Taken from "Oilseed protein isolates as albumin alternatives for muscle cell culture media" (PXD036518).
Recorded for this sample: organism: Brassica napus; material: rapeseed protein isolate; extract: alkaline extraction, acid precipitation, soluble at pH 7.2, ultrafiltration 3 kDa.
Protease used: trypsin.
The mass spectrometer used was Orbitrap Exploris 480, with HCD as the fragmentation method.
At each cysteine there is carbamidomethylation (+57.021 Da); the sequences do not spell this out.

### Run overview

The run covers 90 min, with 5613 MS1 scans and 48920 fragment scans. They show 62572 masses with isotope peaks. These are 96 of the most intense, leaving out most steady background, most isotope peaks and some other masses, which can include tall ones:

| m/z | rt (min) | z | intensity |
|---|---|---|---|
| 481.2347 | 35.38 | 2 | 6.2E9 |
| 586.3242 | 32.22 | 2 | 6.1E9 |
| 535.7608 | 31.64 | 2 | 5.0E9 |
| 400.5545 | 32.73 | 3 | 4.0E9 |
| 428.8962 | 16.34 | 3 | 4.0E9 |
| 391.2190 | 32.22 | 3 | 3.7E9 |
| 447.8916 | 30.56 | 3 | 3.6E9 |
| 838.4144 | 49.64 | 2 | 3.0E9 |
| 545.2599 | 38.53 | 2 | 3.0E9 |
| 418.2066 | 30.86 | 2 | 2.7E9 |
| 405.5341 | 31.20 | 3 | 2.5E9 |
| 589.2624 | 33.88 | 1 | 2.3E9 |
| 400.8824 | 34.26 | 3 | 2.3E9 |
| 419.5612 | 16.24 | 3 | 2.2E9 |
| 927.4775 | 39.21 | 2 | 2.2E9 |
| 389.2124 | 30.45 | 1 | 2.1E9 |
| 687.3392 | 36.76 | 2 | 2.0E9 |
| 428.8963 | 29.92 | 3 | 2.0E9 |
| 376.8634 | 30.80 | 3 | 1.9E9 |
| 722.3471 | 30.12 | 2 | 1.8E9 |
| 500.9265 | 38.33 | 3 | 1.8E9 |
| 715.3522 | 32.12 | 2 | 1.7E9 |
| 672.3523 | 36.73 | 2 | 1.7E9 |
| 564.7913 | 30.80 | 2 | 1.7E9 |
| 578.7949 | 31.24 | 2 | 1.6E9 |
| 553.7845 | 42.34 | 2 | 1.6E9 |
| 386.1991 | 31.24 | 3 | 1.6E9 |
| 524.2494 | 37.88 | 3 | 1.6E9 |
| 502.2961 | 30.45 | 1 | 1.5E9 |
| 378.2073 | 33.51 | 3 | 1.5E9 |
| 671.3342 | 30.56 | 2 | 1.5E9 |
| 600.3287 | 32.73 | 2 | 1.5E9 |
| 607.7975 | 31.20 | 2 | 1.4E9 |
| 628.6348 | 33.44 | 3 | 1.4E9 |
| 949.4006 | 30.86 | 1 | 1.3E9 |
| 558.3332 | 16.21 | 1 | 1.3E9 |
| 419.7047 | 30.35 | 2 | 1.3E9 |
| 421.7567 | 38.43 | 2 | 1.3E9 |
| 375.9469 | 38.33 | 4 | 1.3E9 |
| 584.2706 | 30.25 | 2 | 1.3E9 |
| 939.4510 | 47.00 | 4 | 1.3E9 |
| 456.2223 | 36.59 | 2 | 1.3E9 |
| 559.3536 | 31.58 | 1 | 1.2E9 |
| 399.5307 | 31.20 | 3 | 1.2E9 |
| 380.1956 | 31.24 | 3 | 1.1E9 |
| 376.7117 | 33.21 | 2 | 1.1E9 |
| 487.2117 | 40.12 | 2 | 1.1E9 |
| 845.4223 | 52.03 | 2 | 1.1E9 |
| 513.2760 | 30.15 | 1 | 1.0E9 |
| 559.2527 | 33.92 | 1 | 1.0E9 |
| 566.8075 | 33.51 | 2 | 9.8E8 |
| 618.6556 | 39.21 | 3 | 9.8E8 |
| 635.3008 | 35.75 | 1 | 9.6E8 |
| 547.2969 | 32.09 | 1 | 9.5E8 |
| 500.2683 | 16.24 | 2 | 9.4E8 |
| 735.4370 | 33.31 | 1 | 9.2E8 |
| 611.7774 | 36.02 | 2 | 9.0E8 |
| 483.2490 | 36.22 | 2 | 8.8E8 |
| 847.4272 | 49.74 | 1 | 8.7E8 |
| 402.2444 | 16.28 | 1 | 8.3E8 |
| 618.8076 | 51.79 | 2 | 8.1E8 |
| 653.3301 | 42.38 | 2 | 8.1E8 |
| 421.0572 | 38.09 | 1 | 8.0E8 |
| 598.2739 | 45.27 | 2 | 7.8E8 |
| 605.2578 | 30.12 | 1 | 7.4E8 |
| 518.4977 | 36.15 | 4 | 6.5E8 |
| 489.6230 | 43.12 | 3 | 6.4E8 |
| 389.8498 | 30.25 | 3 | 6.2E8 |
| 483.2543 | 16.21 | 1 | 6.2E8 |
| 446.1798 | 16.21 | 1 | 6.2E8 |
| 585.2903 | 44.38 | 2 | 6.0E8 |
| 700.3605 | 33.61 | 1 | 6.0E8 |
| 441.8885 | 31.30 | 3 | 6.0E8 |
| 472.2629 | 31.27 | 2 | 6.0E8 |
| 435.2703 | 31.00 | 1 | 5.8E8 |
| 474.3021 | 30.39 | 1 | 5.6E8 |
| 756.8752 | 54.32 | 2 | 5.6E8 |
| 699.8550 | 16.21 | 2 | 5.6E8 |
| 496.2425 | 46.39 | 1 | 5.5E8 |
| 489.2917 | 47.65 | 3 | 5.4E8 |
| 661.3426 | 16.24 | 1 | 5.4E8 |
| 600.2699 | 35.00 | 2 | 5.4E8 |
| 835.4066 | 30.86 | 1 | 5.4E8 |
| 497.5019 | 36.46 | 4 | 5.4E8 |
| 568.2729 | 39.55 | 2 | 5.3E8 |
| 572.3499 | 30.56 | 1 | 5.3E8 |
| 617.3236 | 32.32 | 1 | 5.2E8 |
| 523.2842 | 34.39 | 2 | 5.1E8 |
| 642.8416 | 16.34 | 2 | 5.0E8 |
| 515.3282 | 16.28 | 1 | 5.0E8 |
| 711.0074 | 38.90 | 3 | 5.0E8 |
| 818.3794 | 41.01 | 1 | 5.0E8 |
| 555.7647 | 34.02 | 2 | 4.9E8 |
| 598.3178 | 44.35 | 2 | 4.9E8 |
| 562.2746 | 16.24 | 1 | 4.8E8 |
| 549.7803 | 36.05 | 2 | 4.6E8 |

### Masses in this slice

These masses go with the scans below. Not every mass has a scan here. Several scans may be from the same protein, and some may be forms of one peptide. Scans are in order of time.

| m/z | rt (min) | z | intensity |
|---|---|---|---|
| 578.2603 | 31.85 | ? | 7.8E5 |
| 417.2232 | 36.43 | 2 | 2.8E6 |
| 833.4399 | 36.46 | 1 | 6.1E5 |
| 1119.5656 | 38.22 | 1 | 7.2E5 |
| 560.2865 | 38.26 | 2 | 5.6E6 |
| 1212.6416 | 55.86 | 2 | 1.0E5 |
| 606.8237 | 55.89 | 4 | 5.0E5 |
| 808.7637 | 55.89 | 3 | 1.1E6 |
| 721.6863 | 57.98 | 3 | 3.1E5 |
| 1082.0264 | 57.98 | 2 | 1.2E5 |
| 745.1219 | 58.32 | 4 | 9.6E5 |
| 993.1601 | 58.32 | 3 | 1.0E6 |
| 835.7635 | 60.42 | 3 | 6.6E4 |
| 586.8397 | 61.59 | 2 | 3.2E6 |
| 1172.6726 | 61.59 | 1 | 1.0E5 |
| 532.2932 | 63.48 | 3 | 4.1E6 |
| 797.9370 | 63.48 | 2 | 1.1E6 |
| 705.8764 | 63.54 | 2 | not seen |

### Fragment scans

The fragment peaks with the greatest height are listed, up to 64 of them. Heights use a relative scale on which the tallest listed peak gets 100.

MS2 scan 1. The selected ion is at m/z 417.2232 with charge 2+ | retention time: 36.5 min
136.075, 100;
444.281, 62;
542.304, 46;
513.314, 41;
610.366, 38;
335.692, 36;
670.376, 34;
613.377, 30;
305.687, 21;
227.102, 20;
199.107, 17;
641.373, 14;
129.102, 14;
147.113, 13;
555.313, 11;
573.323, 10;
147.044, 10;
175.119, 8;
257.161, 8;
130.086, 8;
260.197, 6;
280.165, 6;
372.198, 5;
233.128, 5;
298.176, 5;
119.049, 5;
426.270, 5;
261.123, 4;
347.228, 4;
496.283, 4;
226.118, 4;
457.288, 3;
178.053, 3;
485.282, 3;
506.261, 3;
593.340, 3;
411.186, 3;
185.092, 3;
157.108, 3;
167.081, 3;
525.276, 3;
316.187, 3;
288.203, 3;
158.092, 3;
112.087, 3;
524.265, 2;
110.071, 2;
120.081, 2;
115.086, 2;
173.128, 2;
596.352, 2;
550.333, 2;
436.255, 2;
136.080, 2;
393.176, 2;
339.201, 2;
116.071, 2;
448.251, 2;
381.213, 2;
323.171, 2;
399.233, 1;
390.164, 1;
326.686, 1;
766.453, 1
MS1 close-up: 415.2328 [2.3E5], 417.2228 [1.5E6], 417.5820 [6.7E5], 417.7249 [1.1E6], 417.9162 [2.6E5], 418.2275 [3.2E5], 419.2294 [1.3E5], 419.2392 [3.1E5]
Matched peaks: [(147.11, "y1"), (260.20, "y2"), (347.23, "y3"), (444.28, "y4"), (573.32, "y5"), (670.38, "y6"), (335.69, "y6++"), (261.12, "b2"), (390.16, "b3"), (129.10, "y1-H2O"), (130.09, "y1-NH3"), (426.27, "y4-H2O"), (555.31, "y5-H2O"), (326.69, "y6-H2O++"), (233.13, "a2"), (167.08, "int PS-H2O"), (185.09, "int PS"), (199.11, "int PE-CO"), (227.10, "int PE"), (280.17, "int PSL-H2O"), (298.18, "int PSL"), (411.19, "int PEPS"), (136.08, "imm(Y)")]
Assignment: YPEPSLK
Match probability: 0.99
Runners-up: -
Protein: BnaA06g13760D protein (BnaA06g13760D, A0A078GSE8)

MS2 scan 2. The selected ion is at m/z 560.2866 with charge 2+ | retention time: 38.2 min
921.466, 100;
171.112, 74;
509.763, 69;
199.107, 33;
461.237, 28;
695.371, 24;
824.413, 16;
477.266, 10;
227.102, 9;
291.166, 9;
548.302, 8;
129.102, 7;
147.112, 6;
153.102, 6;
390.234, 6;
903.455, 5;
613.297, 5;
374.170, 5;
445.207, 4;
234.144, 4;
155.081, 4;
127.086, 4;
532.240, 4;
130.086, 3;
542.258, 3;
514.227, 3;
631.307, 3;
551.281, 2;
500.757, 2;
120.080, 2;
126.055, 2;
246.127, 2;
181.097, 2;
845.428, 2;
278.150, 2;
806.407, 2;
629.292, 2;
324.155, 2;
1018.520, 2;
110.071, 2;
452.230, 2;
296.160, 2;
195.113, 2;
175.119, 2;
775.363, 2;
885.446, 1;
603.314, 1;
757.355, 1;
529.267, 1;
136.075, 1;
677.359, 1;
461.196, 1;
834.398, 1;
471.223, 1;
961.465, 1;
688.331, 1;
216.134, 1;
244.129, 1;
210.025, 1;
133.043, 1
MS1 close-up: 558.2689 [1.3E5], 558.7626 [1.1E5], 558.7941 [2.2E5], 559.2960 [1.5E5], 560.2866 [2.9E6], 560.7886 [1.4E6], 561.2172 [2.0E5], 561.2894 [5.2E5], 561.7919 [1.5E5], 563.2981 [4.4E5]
Matched peaks: [(147.11, "y1"), (234.14, "y2"), (291.17, "y3"), (390.23, "y4"), (477.27, "y5"), (548.30, "y6"), (695.37, "y7"), (824.41, "y8"), (921.47, "y9"), (461.24, "y9++"), (1018.52, "y10"), (509.76, "y10++"), (199.11, "b2"), (296.16, "b3"), (129.10, "y1-H2O"), (130.09, "y1-NH3"), (216.13, "y2-H2O"), (677.36, "y7-H2O"), (806.41, "y8-H2O"), (903.46, "y9-H2O"), (452.23, "y9-H2O++"), (500.76, "y10-H2O++"), (181.10, "b2-H2O"), (278.15, "b3-H2O"), (171.11, "a2"), (551.28, "precursor-H2O++"), (195.11, "int PP"), (227.10, "int PE"), (244.13, "int SVG"), (324.16, "int PPE"), (374.17, "int PEF"), (445.21, "int PEFA"), (471.22, "int PPEF"), (532.24, "int PEFAS"), (542.26, "int PPEFA"), (629.29, "int PPEFAS"), (631.31, "int PEFASV"), (120.08, "imm(F)")]
Assignment: TPPEFASVGSK
Match probability: 0.99
Runners-up: -
Protein: BnaA06g13760D protein (BnaA06g13760D, A0A078GSE8)

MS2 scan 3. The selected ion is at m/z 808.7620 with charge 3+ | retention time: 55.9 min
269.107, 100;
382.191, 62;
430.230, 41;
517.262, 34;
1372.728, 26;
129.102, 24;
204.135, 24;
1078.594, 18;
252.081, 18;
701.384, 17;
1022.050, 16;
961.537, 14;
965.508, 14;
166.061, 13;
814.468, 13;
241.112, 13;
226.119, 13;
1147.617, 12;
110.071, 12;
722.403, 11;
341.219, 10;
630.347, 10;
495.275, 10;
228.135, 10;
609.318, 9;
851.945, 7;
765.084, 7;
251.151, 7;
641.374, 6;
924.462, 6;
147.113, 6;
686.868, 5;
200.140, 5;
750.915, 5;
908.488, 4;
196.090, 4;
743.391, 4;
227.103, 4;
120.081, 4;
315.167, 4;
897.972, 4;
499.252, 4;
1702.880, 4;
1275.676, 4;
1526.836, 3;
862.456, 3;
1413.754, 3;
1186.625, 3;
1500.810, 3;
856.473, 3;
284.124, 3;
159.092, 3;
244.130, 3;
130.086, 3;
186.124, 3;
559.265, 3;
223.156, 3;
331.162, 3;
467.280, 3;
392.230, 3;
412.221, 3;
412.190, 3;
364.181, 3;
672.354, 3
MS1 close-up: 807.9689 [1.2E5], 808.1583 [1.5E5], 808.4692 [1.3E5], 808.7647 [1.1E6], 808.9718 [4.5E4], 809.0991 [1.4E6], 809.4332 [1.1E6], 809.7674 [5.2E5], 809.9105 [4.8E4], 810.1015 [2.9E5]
Matched peaks: [(147.11, "y1"), (204.14, "y2"), (430.23, "y4"), (517.26, "y5"), (630.35, "y6"), (701.38, "y7"), (814.47, "y8"), (961.54, "y9"), (1147.62, "y10"), (1275.68, "y11"), (1372.73, "y12"), (686.87, "y12++"), (1500.81, "y13"), (750.92, "y13++"), (1702.88, "y15"), (851.95, "y15++"), (908.49, "y16++"), (965.51, "y17++"), (1022.05, "y18++"), (1078.59, "y19++"), (765.08, "y20+++"), (269.11, "b2"), (382.19, "b3"), (495.28, "b4"), (609.32, "b5"), (722.40, "b6"), (924.46, "b8"), (862.46, "b14++"), (897.97, "b15++"), (129.10, "y1-H2O"), (130.09, "y1-NH3"), (186.12, "y2-H2O"), (315.17, "y3-H2O"), (412.22, "y4-H2O"), (499.25, "y5-H2O"), (364.18, "b3-H2O"), (241.11, "a2"), (467.28, "a4"), (200.14, "int IN-CO"), (223.16, "int HL-CO"), (226.12, "int PQ"), (227.10, "int PE"), (228.14, "int IN"), (244.13, "int DK"), (251.15, "int HL"), (284.12, "int PEG"), (331.16, "int SDK"), (341.22, "int LIN"), (559.27, "int PQWF"), (672.35, "int PQWFL"), (743.39, "int PQWFLA"), (110.07, "imm(H)"), (120.08, "imm(F)"), (159.09, "imm(W)")]
Assignment: MHLINISDKPQWFLAISPEGK
Match probability: 0.99
Runners-up: -
Protein: BnaA06g13760D protein (BnaA06g13760D, A0A078GSE8)

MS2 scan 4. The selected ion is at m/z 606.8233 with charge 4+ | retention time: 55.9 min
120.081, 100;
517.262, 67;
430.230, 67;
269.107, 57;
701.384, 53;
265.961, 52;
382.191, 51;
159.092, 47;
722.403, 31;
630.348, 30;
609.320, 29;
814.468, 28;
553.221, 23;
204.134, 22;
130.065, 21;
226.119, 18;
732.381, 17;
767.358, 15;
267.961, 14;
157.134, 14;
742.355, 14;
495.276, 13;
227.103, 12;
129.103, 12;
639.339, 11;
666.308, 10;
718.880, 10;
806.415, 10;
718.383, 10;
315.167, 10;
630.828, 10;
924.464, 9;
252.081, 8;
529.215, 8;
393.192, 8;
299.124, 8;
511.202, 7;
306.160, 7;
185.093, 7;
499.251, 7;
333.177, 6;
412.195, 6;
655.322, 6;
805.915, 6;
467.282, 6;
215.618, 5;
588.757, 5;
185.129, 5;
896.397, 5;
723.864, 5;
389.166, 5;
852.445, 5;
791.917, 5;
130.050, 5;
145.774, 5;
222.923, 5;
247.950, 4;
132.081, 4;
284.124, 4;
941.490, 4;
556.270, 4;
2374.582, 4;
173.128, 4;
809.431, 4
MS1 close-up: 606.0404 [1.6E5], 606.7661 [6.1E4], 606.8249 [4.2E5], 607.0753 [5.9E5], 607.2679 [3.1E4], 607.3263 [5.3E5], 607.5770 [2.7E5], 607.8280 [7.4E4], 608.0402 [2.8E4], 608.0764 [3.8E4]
Same neutral mass as scan 3, at another charge and at about the same time. The peaks in common include scan 3's b6, b8, y2, y4, y5, y6, y7 and y8.
Matched peaks: [(204.13, "y2"), (333.18, "y3"), (430.23, "y4"), (215.62, "y4++"), (517.26, "y5"), (630.35, "y6"), (701.38, "y7"), (814.47, "y8"), (269.11, "b2"), (382.19, "b3"), (495.28, "b4"), (609.32, "b5"), (722.40, "b6"), (809.43, "b7"), (924.46, "b8"), (639.34, "b11++"), (732.38, "b12++"), (805.92, "b13++"), (129.10, "y1-H2O"), (315.17, "y3-H2O"), (499.25, "y5-H2O"), (630.83, "b11-NH3++"), (723.86, "b12-NH3++"), (467.28, "a4"), (157.13, "int LA-CO"), (185.09, "int SP"), (185.13, "int LA"), (226.12, "int PQ"), (227.10, "int PE"), (284.12, "int PEG"), (120.08, "imm(F)"), (159.09, "imm(W)"), (806.42, "b13++ M+1")]
Assignment: MHLINISDKPQWFLAISPEGK
Match probability: 0.99
Runners-up: -
Protein: BnaA06g13760D protein (BnaA06g13760D, A0A078GSE8)

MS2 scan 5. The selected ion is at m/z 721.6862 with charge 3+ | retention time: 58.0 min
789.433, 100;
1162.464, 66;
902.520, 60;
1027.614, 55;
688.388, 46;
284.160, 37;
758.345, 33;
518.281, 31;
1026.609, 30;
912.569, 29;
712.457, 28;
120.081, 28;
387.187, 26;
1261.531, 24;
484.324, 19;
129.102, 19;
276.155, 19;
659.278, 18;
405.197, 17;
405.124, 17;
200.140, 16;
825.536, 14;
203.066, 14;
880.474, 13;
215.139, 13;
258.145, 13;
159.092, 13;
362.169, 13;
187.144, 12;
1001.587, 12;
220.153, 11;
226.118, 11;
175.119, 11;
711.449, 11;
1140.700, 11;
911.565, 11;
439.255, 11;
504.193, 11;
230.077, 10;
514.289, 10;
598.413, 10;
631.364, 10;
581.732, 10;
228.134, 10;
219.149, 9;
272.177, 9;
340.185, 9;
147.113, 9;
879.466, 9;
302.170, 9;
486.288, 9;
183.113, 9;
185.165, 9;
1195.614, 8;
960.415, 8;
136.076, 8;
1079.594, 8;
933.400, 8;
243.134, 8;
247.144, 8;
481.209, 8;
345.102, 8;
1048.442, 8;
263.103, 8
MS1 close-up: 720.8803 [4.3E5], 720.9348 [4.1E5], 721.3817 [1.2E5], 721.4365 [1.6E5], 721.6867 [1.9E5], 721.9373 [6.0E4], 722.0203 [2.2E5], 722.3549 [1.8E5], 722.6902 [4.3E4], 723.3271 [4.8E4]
Matched peaks: [(147.11, "y1"), (276.16, "y2"), (405.20, "y3"), (518.28, "y4"), (631.36, "y5"), (688.39, "y6"), (789.43, "y7"), (902.52, "y8"), (1001.59, "y9"), (230.08, "b2"), (345.10, "b3"), (659.28, "b5"), (758.35, "b6"), (1162.46, "b10"), (581.73, "b10++"), (1261.53, "b11"), (129.10, "y1-H2O"), (258.15, "y2-H2O"), (387.19, "y3-H2O"), (187.14, "int IT-CO"), (203.07, "int SD"), (215.14, "int IT"), (243.13, "int LE"), (405.12, "int SDSD"), (159.09, "imm(W)")]
Assignment: NDDKWVSDSDVITGILEEK
Match probability: 0.99
Runners-up: -
Protein: BnaA06g13760D protein (BnaA06g13760D, A0A078GSE8)
Probable second peptide in the scan: ISTLNSLNLPVLR (2+), giving y1 175.12, b3 302.17, y4 484.32, y6 711.45, y8 911.57

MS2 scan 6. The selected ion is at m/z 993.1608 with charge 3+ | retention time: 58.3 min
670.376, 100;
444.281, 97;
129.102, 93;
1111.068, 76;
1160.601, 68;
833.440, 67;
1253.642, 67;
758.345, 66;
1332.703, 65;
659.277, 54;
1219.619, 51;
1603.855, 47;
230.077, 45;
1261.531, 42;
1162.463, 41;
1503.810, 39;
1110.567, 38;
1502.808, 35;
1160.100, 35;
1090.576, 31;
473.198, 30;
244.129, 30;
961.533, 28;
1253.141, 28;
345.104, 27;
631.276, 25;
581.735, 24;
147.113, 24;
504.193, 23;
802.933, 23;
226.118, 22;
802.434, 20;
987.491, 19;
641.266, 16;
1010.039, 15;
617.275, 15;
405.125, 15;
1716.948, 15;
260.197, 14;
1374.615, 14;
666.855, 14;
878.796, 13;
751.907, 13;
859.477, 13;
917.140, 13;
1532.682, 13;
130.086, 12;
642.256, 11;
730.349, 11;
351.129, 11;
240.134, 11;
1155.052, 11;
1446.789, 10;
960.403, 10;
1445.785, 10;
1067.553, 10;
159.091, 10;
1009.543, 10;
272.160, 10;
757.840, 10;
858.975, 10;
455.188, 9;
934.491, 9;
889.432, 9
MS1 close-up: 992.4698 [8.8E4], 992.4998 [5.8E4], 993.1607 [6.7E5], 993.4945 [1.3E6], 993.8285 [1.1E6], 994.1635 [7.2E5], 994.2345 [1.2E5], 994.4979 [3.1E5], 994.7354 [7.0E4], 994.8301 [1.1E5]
Relative to scan 5, this peptide measures about 814.42 Da heavier. Shared peaks include that scan's b2, b3, b5, b6, b10, b10++, b11 and y1. Shifted by that mass: that scan's y2 to 1090.58 (y9 here), y3 to 1219.62 (y10 here), y4 to 1332.70 (y11 here), y5 to 1445.79 (y12 here), y6 to 1502.81 (y13 here).
Matched peaks: [(147.11, "y1"), (260.20, "y2"), (444.28, "y4"), (670.38, "y6"), (833.44, "y7"), (961.53, "y8"), (1090.58, "y9"), (1219.62, "y10"), (1332.70, "y11"), (666.86, "y11++"), (1445.79, "y12"), (1502.81, "y13"), (751.91, "y13++"), (1603.86, "y14"), (802.43, "y14++"), (1716.95, "y15"), (858.98, "y15++"), (1009.54, "y18++"), (1110.57, "y20++"), (1160.10, "y21++"), (1253.14, "y22++"), (230.08, "b2"), (345.10, "b3"), (473.20, "b4"), (659.28, "b5"), (758.35, "b6"), (960.40, "b8"), (1162.46, "b10"), (581.74, "b10++"), (1261.53, "b11"), (631.28, "b11++"), (1374.62, "b12"), (1532.68, "b14"), (129.10, "y1-H2O"), (130.09, "y1-NH3"), (455.19, "b4-H2O"), (641.27, "b5-H2O"), (642.26, "b5-NH3"), (757.84, "b14-H2O++"), (730.35, "a6"), (987.49, "precursor-NH3+++"), (244.13, "int DK"), (272.16, "int ITG"), (405.13, "int SDSD"), (159.09, "imm(W)"), (802.93, "y14++ M+1"), (859.48, "y15++ M+1"), (1010.04, "y18++ M+1"), (1111.07, "y20++ M+1"), (1160.60, "y21++ M+1"), (1253.64, "y22++ M+1"), (1446.79, "y12 M+1"), (1503.81, "y13 M+1")]
Assignment: NDDKWVSDSDVITGILEEKYPEPSLK
Match probability: 0.99
Runners-up: -
Protein: BnaA06g13760D protein (BnaA06g13760D, A0A078GSE8)

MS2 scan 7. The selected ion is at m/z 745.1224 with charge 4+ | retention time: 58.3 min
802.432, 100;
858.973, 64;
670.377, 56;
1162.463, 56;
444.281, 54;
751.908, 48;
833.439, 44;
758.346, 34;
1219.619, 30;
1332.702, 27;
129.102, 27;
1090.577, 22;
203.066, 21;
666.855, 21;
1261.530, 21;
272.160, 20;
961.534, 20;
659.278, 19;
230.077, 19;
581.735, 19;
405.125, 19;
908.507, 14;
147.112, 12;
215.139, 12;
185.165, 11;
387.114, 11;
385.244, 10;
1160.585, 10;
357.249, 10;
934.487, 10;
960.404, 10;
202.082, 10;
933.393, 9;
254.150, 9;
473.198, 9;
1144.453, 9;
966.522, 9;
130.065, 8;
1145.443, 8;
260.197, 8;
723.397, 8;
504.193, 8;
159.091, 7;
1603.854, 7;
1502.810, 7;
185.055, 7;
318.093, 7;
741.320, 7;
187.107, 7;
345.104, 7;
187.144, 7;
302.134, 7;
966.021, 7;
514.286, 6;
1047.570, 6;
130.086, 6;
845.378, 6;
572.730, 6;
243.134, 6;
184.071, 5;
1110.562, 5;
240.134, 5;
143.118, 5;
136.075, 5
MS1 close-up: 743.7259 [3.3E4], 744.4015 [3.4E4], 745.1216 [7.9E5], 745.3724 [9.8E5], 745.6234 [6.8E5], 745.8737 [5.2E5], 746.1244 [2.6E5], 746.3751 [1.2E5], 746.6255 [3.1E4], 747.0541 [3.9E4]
The same neutral mass as scan 6, in a different charge state and at about the same time. Recurring here: that scan's y11, y11++, y13, y13++, y14, y14++, y15++ and y20++.
Matched peaks: [(147.11, "y1"), (260.20, "y2"), (444.28, "y4"), (670.38, "y6"), (833.44, "y7"), (961.53, "y8"), (1090.58, "y9"), (1219.62, "y10"), (1332.70, "y11"), (666.86, "y11++"), (723.40, "y12++"), (1502.81, "y13"), (751.91, "y13++"), (1603.85, "y14"), (802.43, "y14++"), (858.97, "y15++"), (908.51, "y16++"), (966.02, "y17++"), (1110.56, "y20++"), (230.08, "b2"), (345.10, "b3"), (473.20, "b4"), (659.28, "b5"), (758.35, "b6"), (845.38, "b7"), (960.40, "b8"), (1162.46, "b10"), (581.74, "b10++"), (1261.53, "b11"), (129.10, "y1-H2O"), (130.09, "y1-NH3"), (741.32, "b6-NH3"), (1144.45, "b10-H2O"), (1145.44, "b10-NH3"), (572.73, "b10-H2O++"), (202.08, "a2"), (185.06, "int SD-H2O"), (187.11, "int VS"), (187.14, "int IT-CO"), (203.07, "int SD"), (215.14, "int IT"), (243.13, "int LE"), (254.15, "int ITG-H2O"), (272.16, "int ITG"), (302.13, "int VSD"), (318.09, "int DSD"), (385.24, "int ITGI"), (405.13, "int SDSD"), (136.08, "imm(Y)"), (159.09, "imm(W)"), (966.52, "y17++ M+1")]
Assignment: NDDKWVSDSDVITGILEEKYPEPSLK
Match probability: 0.99
Runners-up: -
Protein: BnaA06g13760D protein (BnaA06g13760D, A0A078GSE8)

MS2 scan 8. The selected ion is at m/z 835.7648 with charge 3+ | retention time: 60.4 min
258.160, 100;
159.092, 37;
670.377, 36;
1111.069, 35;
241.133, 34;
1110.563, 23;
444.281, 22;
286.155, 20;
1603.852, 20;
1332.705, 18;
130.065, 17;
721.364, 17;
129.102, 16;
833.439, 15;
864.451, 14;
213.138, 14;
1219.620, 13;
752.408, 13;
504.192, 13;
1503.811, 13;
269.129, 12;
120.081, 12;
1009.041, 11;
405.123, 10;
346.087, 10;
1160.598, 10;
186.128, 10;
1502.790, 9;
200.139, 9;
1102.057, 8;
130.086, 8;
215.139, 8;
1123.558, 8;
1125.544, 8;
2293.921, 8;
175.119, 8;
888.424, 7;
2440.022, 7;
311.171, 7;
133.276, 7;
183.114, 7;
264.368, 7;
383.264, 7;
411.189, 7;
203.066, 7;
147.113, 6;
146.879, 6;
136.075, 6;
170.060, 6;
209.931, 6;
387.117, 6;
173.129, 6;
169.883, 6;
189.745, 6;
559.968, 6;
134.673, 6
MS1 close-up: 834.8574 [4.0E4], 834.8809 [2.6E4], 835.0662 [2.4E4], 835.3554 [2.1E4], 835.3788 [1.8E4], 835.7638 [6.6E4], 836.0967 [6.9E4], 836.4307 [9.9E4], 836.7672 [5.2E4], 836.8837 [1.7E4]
Against scan 7, the neutral mass is about 472.19 Da lighter. Recurring here: scan 7's y1, y4, y6, y7, y10, y11, y14 and y20++. Shifted by that mass: that scan's b6 to 286.16 (b2 here).
Matched peaks: [(147.11, "y1"), (444.28, "y4"), (670.38, "y6"), (833.44, "y7"), (1219.62, "y10"), (1332.71, "y11"), (1603.85, "y14"), (1110.56, "y20++"), (286.16, "b2"), (129.10, "y1-H2O"), (130.09, "y1-NH3"), (1102.06, "y20-NH3++"), (258.16, "a2"), (203.07, "int SD"), (215.14, "int IT"), (405.12, "int SDSD"), (411.19, "int PEPS"), (136.08, "imm(Y)"), (159.09, "imm(W)"), (1111.07, "y20++ M+1")]
Assignment: WVSDSDVITGILEEKYPEPSLK
Match probability: 0.90
Runners-up: -
Protein: BnaA06g13760D protein (BnaA06g13760D, A0A078GSE8)

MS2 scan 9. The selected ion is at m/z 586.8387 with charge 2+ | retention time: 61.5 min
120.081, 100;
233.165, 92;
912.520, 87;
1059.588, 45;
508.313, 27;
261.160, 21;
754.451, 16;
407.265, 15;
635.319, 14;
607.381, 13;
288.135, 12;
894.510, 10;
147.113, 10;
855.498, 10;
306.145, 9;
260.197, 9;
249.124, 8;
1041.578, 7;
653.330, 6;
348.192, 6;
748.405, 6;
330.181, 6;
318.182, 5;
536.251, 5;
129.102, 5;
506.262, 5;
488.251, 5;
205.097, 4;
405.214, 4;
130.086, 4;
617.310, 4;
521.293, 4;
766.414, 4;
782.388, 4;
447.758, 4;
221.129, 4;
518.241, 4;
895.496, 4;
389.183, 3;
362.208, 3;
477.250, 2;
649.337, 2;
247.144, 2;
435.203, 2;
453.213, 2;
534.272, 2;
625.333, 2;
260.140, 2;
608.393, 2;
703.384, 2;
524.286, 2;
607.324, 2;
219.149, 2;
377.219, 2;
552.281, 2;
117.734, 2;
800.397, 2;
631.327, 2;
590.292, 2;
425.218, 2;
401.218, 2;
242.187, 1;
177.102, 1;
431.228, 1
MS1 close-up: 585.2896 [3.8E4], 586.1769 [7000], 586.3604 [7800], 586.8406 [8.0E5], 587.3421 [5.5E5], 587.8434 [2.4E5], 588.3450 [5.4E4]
Matched peaks: [(147.11, "y1"), (260.20, "y2"), (407.27, "y3"), (508.31, "y4"), (607.38, "y5"), (754.45, "y6"), (855.50, "y7"), (912.52, "y8"), (1059.59, "y9"), (261.16, "b2"), (318.18, "b3"), (766.41, "b7"), (129.10, "y1-H2O"), (130.09, "y1-NH3"), (242.19, "y2-H2O"), (894.51, "y8-H2O"), (895.50, "y8-NH3"), (447.76, "y8-H2O++"), (1041.58, "y9-H2O"), (521.29, "y9-H2O++"), (401.22, "b4-H2O"), (748.41, "b7-H2O"), (233.17, "a2"), (177.10, "int FG-CO"), (205.10, "int FG"), (219.15, "int FV-CO"), (221.13, "int TF-CO"), (247.14, "int FV"), (249.12, "int TF"), (288.14, "int FGT-H2O"), (306.15, "int FGT"), (330.18, "int TFV-H2O"), (348.19, "int TFV"), (362.21, "int TFL"), (405.21, "int GTFV"), (453.21, "int FGTF"), (120.08, "imm(F)")]
Assignment: IFGTFVTFLK
Match probability: 0.99
Runners-up: -
Protein: BnaA06g13760D protein (BnaA06g13760D, A0A078GSE8)

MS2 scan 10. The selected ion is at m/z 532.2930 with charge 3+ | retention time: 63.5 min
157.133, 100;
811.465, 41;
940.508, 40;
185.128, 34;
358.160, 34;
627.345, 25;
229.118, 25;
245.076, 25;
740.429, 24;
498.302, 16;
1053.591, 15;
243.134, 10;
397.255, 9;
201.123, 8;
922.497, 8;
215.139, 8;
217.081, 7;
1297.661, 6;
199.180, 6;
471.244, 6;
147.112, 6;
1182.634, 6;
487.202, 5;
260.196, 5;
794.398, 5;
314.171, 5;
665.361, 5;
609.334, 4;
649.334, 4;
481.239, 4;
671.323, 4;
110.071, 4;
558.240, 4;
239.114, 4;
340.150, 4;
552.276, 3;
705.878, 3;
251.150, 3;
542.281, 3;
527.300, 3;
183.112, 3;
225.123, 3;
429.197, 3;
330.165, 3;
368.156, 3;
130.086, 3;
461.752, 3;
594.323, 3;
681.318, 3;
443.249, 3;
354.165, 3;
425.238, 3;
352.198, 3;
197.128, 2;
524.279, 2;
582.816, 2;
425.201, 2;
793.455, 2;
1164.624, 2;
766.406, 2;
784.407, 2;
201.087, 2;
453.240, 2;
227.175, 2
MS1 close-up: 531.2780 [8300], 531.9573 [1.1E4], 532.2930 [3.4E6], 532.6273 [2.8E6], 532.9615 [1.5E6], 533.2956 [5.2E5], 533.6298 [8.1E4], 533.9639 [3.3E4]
Matched peaks: [(147.11, "y1"), (260.20, "y2"), (397.26, "y3"), (498.30, "y4"), (627.35, "y5"), (740.43, "y6"), (811.47, "y7"), (940.51, "y8"), (1053.59, "y9"), (527.30, "y9++"), (1182.63, "y10"), (1297.66, "y11"), (649.33, "y11++"), (705.88, "y12++"), (185.13, "b2"), (542.28, "b5"), (784.41, "b7"), (130.09, "y1-NH3"), (609.33, "y5-H2O"), (793.46, "y7-H2O"), (922.50, "y8-H2O"), (461.75, "y8-H2O++"), (1164.62, "y10-H2O"), (582.82, "y10-H2O++"), (157.13, "a2"), (199.18, "int LL-CO"), (201.09, "int EA"), (201.12, "int LD-CO"), (215.14, "int EL-CO"), (217.08, "int DE-CO"), (225.12, "int EL-H2O"), (227.18, "int LL"), (229.12, "int LD"), (239.11, "int TH"), (243.13, "int EL"), (245.08, "int DE"), (251.15, "int HL"), (314.17, "int LEA"), (340.15, "int LDE-H2O"), (352.20, "int THL"), (358.16, "int LDE"), (368.16, "int ETH"), (471.24, "int LLDE"), (481.24, "int LETH"), (487.20, "int DELE"), (110.07, "imm(H)")]
Assignment: ALLDELEALETHLK
Match probability: 0.99
Runners-up: -
Protein: BnaA06g13760D protein (BnaA06g13760D, A0A078GSE8)

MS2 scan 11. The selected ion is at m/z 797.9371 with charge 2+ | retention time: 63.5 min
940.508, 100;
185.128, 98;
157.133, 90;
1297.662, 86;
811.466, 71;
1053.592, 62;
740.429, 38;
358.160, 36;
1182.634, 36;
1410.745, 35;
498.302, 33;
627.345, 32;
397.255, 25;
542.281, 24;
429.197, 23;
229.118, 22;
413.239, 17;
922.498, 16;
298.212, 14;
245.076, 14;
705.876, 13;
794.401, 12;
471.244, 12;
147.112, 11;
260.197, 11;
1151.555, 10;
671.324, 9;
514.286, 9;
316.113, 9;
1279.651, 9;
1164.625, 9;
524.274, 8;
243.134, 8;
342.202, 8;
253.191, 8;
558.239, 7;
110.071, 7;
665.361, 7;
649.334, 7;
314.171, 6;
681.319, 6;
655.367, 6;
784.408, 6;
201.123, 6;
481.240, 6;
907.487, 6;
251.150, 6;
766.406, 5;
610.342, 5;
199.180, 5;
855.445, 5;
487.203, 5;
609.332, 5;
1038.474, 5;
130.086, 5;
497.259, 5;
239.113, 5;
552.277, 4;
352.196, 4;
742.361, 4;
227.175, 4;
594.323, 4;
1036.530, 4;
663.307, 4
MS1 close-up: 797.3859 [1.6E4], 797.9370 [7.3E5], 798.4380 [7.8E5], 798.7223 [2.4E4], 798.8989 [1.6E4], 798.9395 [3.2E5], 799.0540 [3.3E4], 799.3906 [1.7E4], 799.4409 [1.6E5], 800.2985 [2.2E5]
The same neutral mass as scan 10, at another charge and at about the same time. Recurring here: scan 10's y6, y7, y8, y9, y10, y11, y11++ and y12++.
Matched peaks: [(147.11, "y1"), (260.20, "y2"), (397.26, "y3"), (498.30, "y4"), (627.35, "y5"), (740.43, "y6"), (811.47, "y7"), (940.51, "y8"), (1053.59, "y9"), (1182.63, "y10"), (1297.66, "y11"), (649.33, "y11++"), (1410.75, "y12"), (705.88, "y12++"), (185.13, "b2"), (298.21, "b3"), (413.24, "b4"), (542.28, "b5"), (655.37, "b6"), (784.41, "b7"), (855.45, "b8"), (130.09, "y1-NH3"), (609.33, "y5-H2O"), (922.50, "y8-H2O"), (1164.63, "y10-H2O"), (1279.65, "y11-H2O"), (524.27, "b5-H2O"), (157.13, "a2"), (514.29, "a5"), (199.18, "int LL-CO"), (201.12, "int LD-CO"), (227.18, "int LL"), (229.12, "int LD"), (239.11, "int TH"), (243.13, "int EL"), (245.08, "int DE"), (251.15, "int HL"), (314.17, "int LEA"), (342.20, "int LLD"), (352.20, "int THL"), (358.16, "int LDE"), (471.24, "int LLDE"), (481.24, "int LETH"), (487.20, "int DELE"), (110.07, "imm(H)")]
Assignment: ALLDELEALETHLK
Match probability: 0.99
Runners-up: -
Protein: BnaA06g13760D protein (BnaA06g13760D, A0A078GSE8)

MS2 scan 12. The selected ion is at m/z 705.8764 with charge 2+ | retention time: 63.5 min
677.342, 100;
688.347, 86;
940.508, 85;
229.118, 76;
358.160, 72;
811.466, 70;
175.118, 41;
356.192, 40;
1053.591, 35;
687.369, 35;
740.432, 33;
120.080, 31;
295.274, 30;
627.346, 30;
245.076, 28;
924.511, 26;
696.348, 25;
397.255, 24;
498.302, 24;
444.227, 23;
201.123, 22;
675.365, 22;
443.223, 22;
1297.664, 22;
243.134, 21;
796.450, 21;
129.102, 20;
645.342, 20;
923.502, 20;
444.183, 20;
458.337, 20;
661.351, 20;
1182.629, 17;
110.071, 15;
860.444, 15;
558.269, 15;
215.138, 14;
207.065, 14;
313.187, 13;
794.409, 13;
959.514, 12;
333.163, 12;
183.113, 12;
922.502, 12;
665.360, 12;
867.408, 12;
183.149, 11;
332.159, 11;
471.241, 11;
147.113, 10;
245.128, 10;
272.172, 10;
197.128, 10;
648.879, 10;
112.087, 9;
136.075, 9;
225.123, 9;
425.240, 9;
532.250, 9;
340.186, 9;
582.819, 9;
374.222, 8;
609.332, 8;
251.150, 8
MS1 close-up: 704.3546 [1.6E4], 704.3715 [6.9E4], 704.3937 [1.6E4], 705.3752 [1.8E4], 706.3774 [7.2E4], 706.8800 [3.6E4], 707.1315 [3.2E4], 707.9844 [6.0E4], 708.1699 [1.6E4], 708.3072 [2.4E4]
Against scan 10, this peptide measures about 184.12 Da lighter. The peaks in common include that scan's y4, y5, y6, y7, y8, y9, y10 and y11. Shifted by that mass: scan 10's b5 to 358.16 (b3 here).
Matched peaks: [(147.11, "y1"), (397.26, "y3"), (498.30, "y4"), (627.35, "y5"), (740.43, "y6"), (811.47, "y7"), (940.51, "y8"), (1053.59, "y9"), (1182.63, "y10"), (1297.66, "y11"), (229.12, "b2"), (358.16, "b3"), (471.24, "b4"), (129.10, "y1-H2O"), (609.33, "y5-H2O"), (922.50, "y8-H2O"), (582.82, "y10-H2O++"), (201.12, "a2"), (110.07, "imm(H)")]
Assignment: LDELEALETHLK
Match probability: 0.99
Runners-up: -
Protein: BnaA06g13760D protein (BnaA06g13760D, A0A078GSE8)

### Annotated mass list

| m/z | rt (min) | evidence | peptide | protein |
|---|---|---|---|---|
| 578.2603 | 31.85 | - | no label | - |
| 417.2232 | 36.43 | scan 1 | YPEPSLK | BnaA06g13760D protein (A0A078GSE8) |
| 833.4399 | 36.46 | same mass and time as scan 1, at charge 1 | YPEPSLK | BnaA06g13760D protein (A0A078GSE8) |
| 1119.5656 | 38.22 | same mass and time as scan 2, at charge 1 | TPPEFASVGSK | BnaA06g13760D protein (A0A078GSE8) |
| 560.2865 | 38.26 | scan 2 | TPPEFASVGSK | BnaA06g13760D protein (A0A078GSE8) |
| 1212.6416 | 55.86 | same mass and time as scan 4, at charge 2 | MHLINISDKPQWFLAISPEGK | BnaA06g13760D protein (A0A078GSE8) |
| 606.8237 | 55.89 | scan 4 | MHLINISDKPQWFLAISPEGK | BnaA06g13760D protein (A0A078GSE8) |
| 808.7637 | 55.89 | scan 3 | MHLINISDKPQWFLAISPEGK | BnaA06g13760D protein (A0A078GSE8) |
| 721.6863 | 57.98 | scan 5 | NDDKWVSDSDVITGILEEK | BnaA06g13760D protein (A0A078GSE8) |
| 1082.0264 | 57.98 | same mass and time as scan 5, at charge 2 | NDDKWVSDSDVITGILEEK | BnaA06g13760D protein (A0A078GSE8) |
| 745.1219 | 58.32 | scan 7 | NDDKWVSDSDVITGILEEKYPEPSLK | BnaA06g13760D protein (A0A078GSE8) |
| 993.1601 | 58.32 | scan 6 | NDDKWVSDSDVITGILEEKYPEPSLK | BnaA06g13760D protein (A0A078GSE8) |
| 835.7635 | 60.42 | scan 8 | WVSDSDVITGILEEKYPEPSLK | BnaA06g13760D protein (A0A078GSE8) |
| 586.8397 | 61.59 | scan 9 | IFGTFVTFLK | BnaA06g13760D protein (A0A078GSE8) |
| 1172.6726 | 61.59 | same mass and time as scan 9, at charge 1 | IFGTFVTFLK | BnaA06g13760D protein (A0A078GSE8) |
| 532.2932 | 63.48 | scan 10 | ALLDELEALETHLK | BnaA06g13760D protein (A0A078GSE8) |
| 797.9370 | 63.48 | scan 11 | ALLDELEALETHLK | BnaA06g13760D protein (A0A078GSE8) |
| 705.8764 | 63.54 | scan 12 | LDELEALETHLK | BnaA06g13760D protein (A0A078GSE8) |

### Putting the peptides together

- Scans 1, 2, 3, 4, 5, 6, 7, 8, 9, 10, 11 and 12: 9 peptides of BnaA06g13760D protein (BnaA06g13760D, A0A078GSE8). These scans cover residues 39-59, 65-111 and 122-135 of its 213 residues.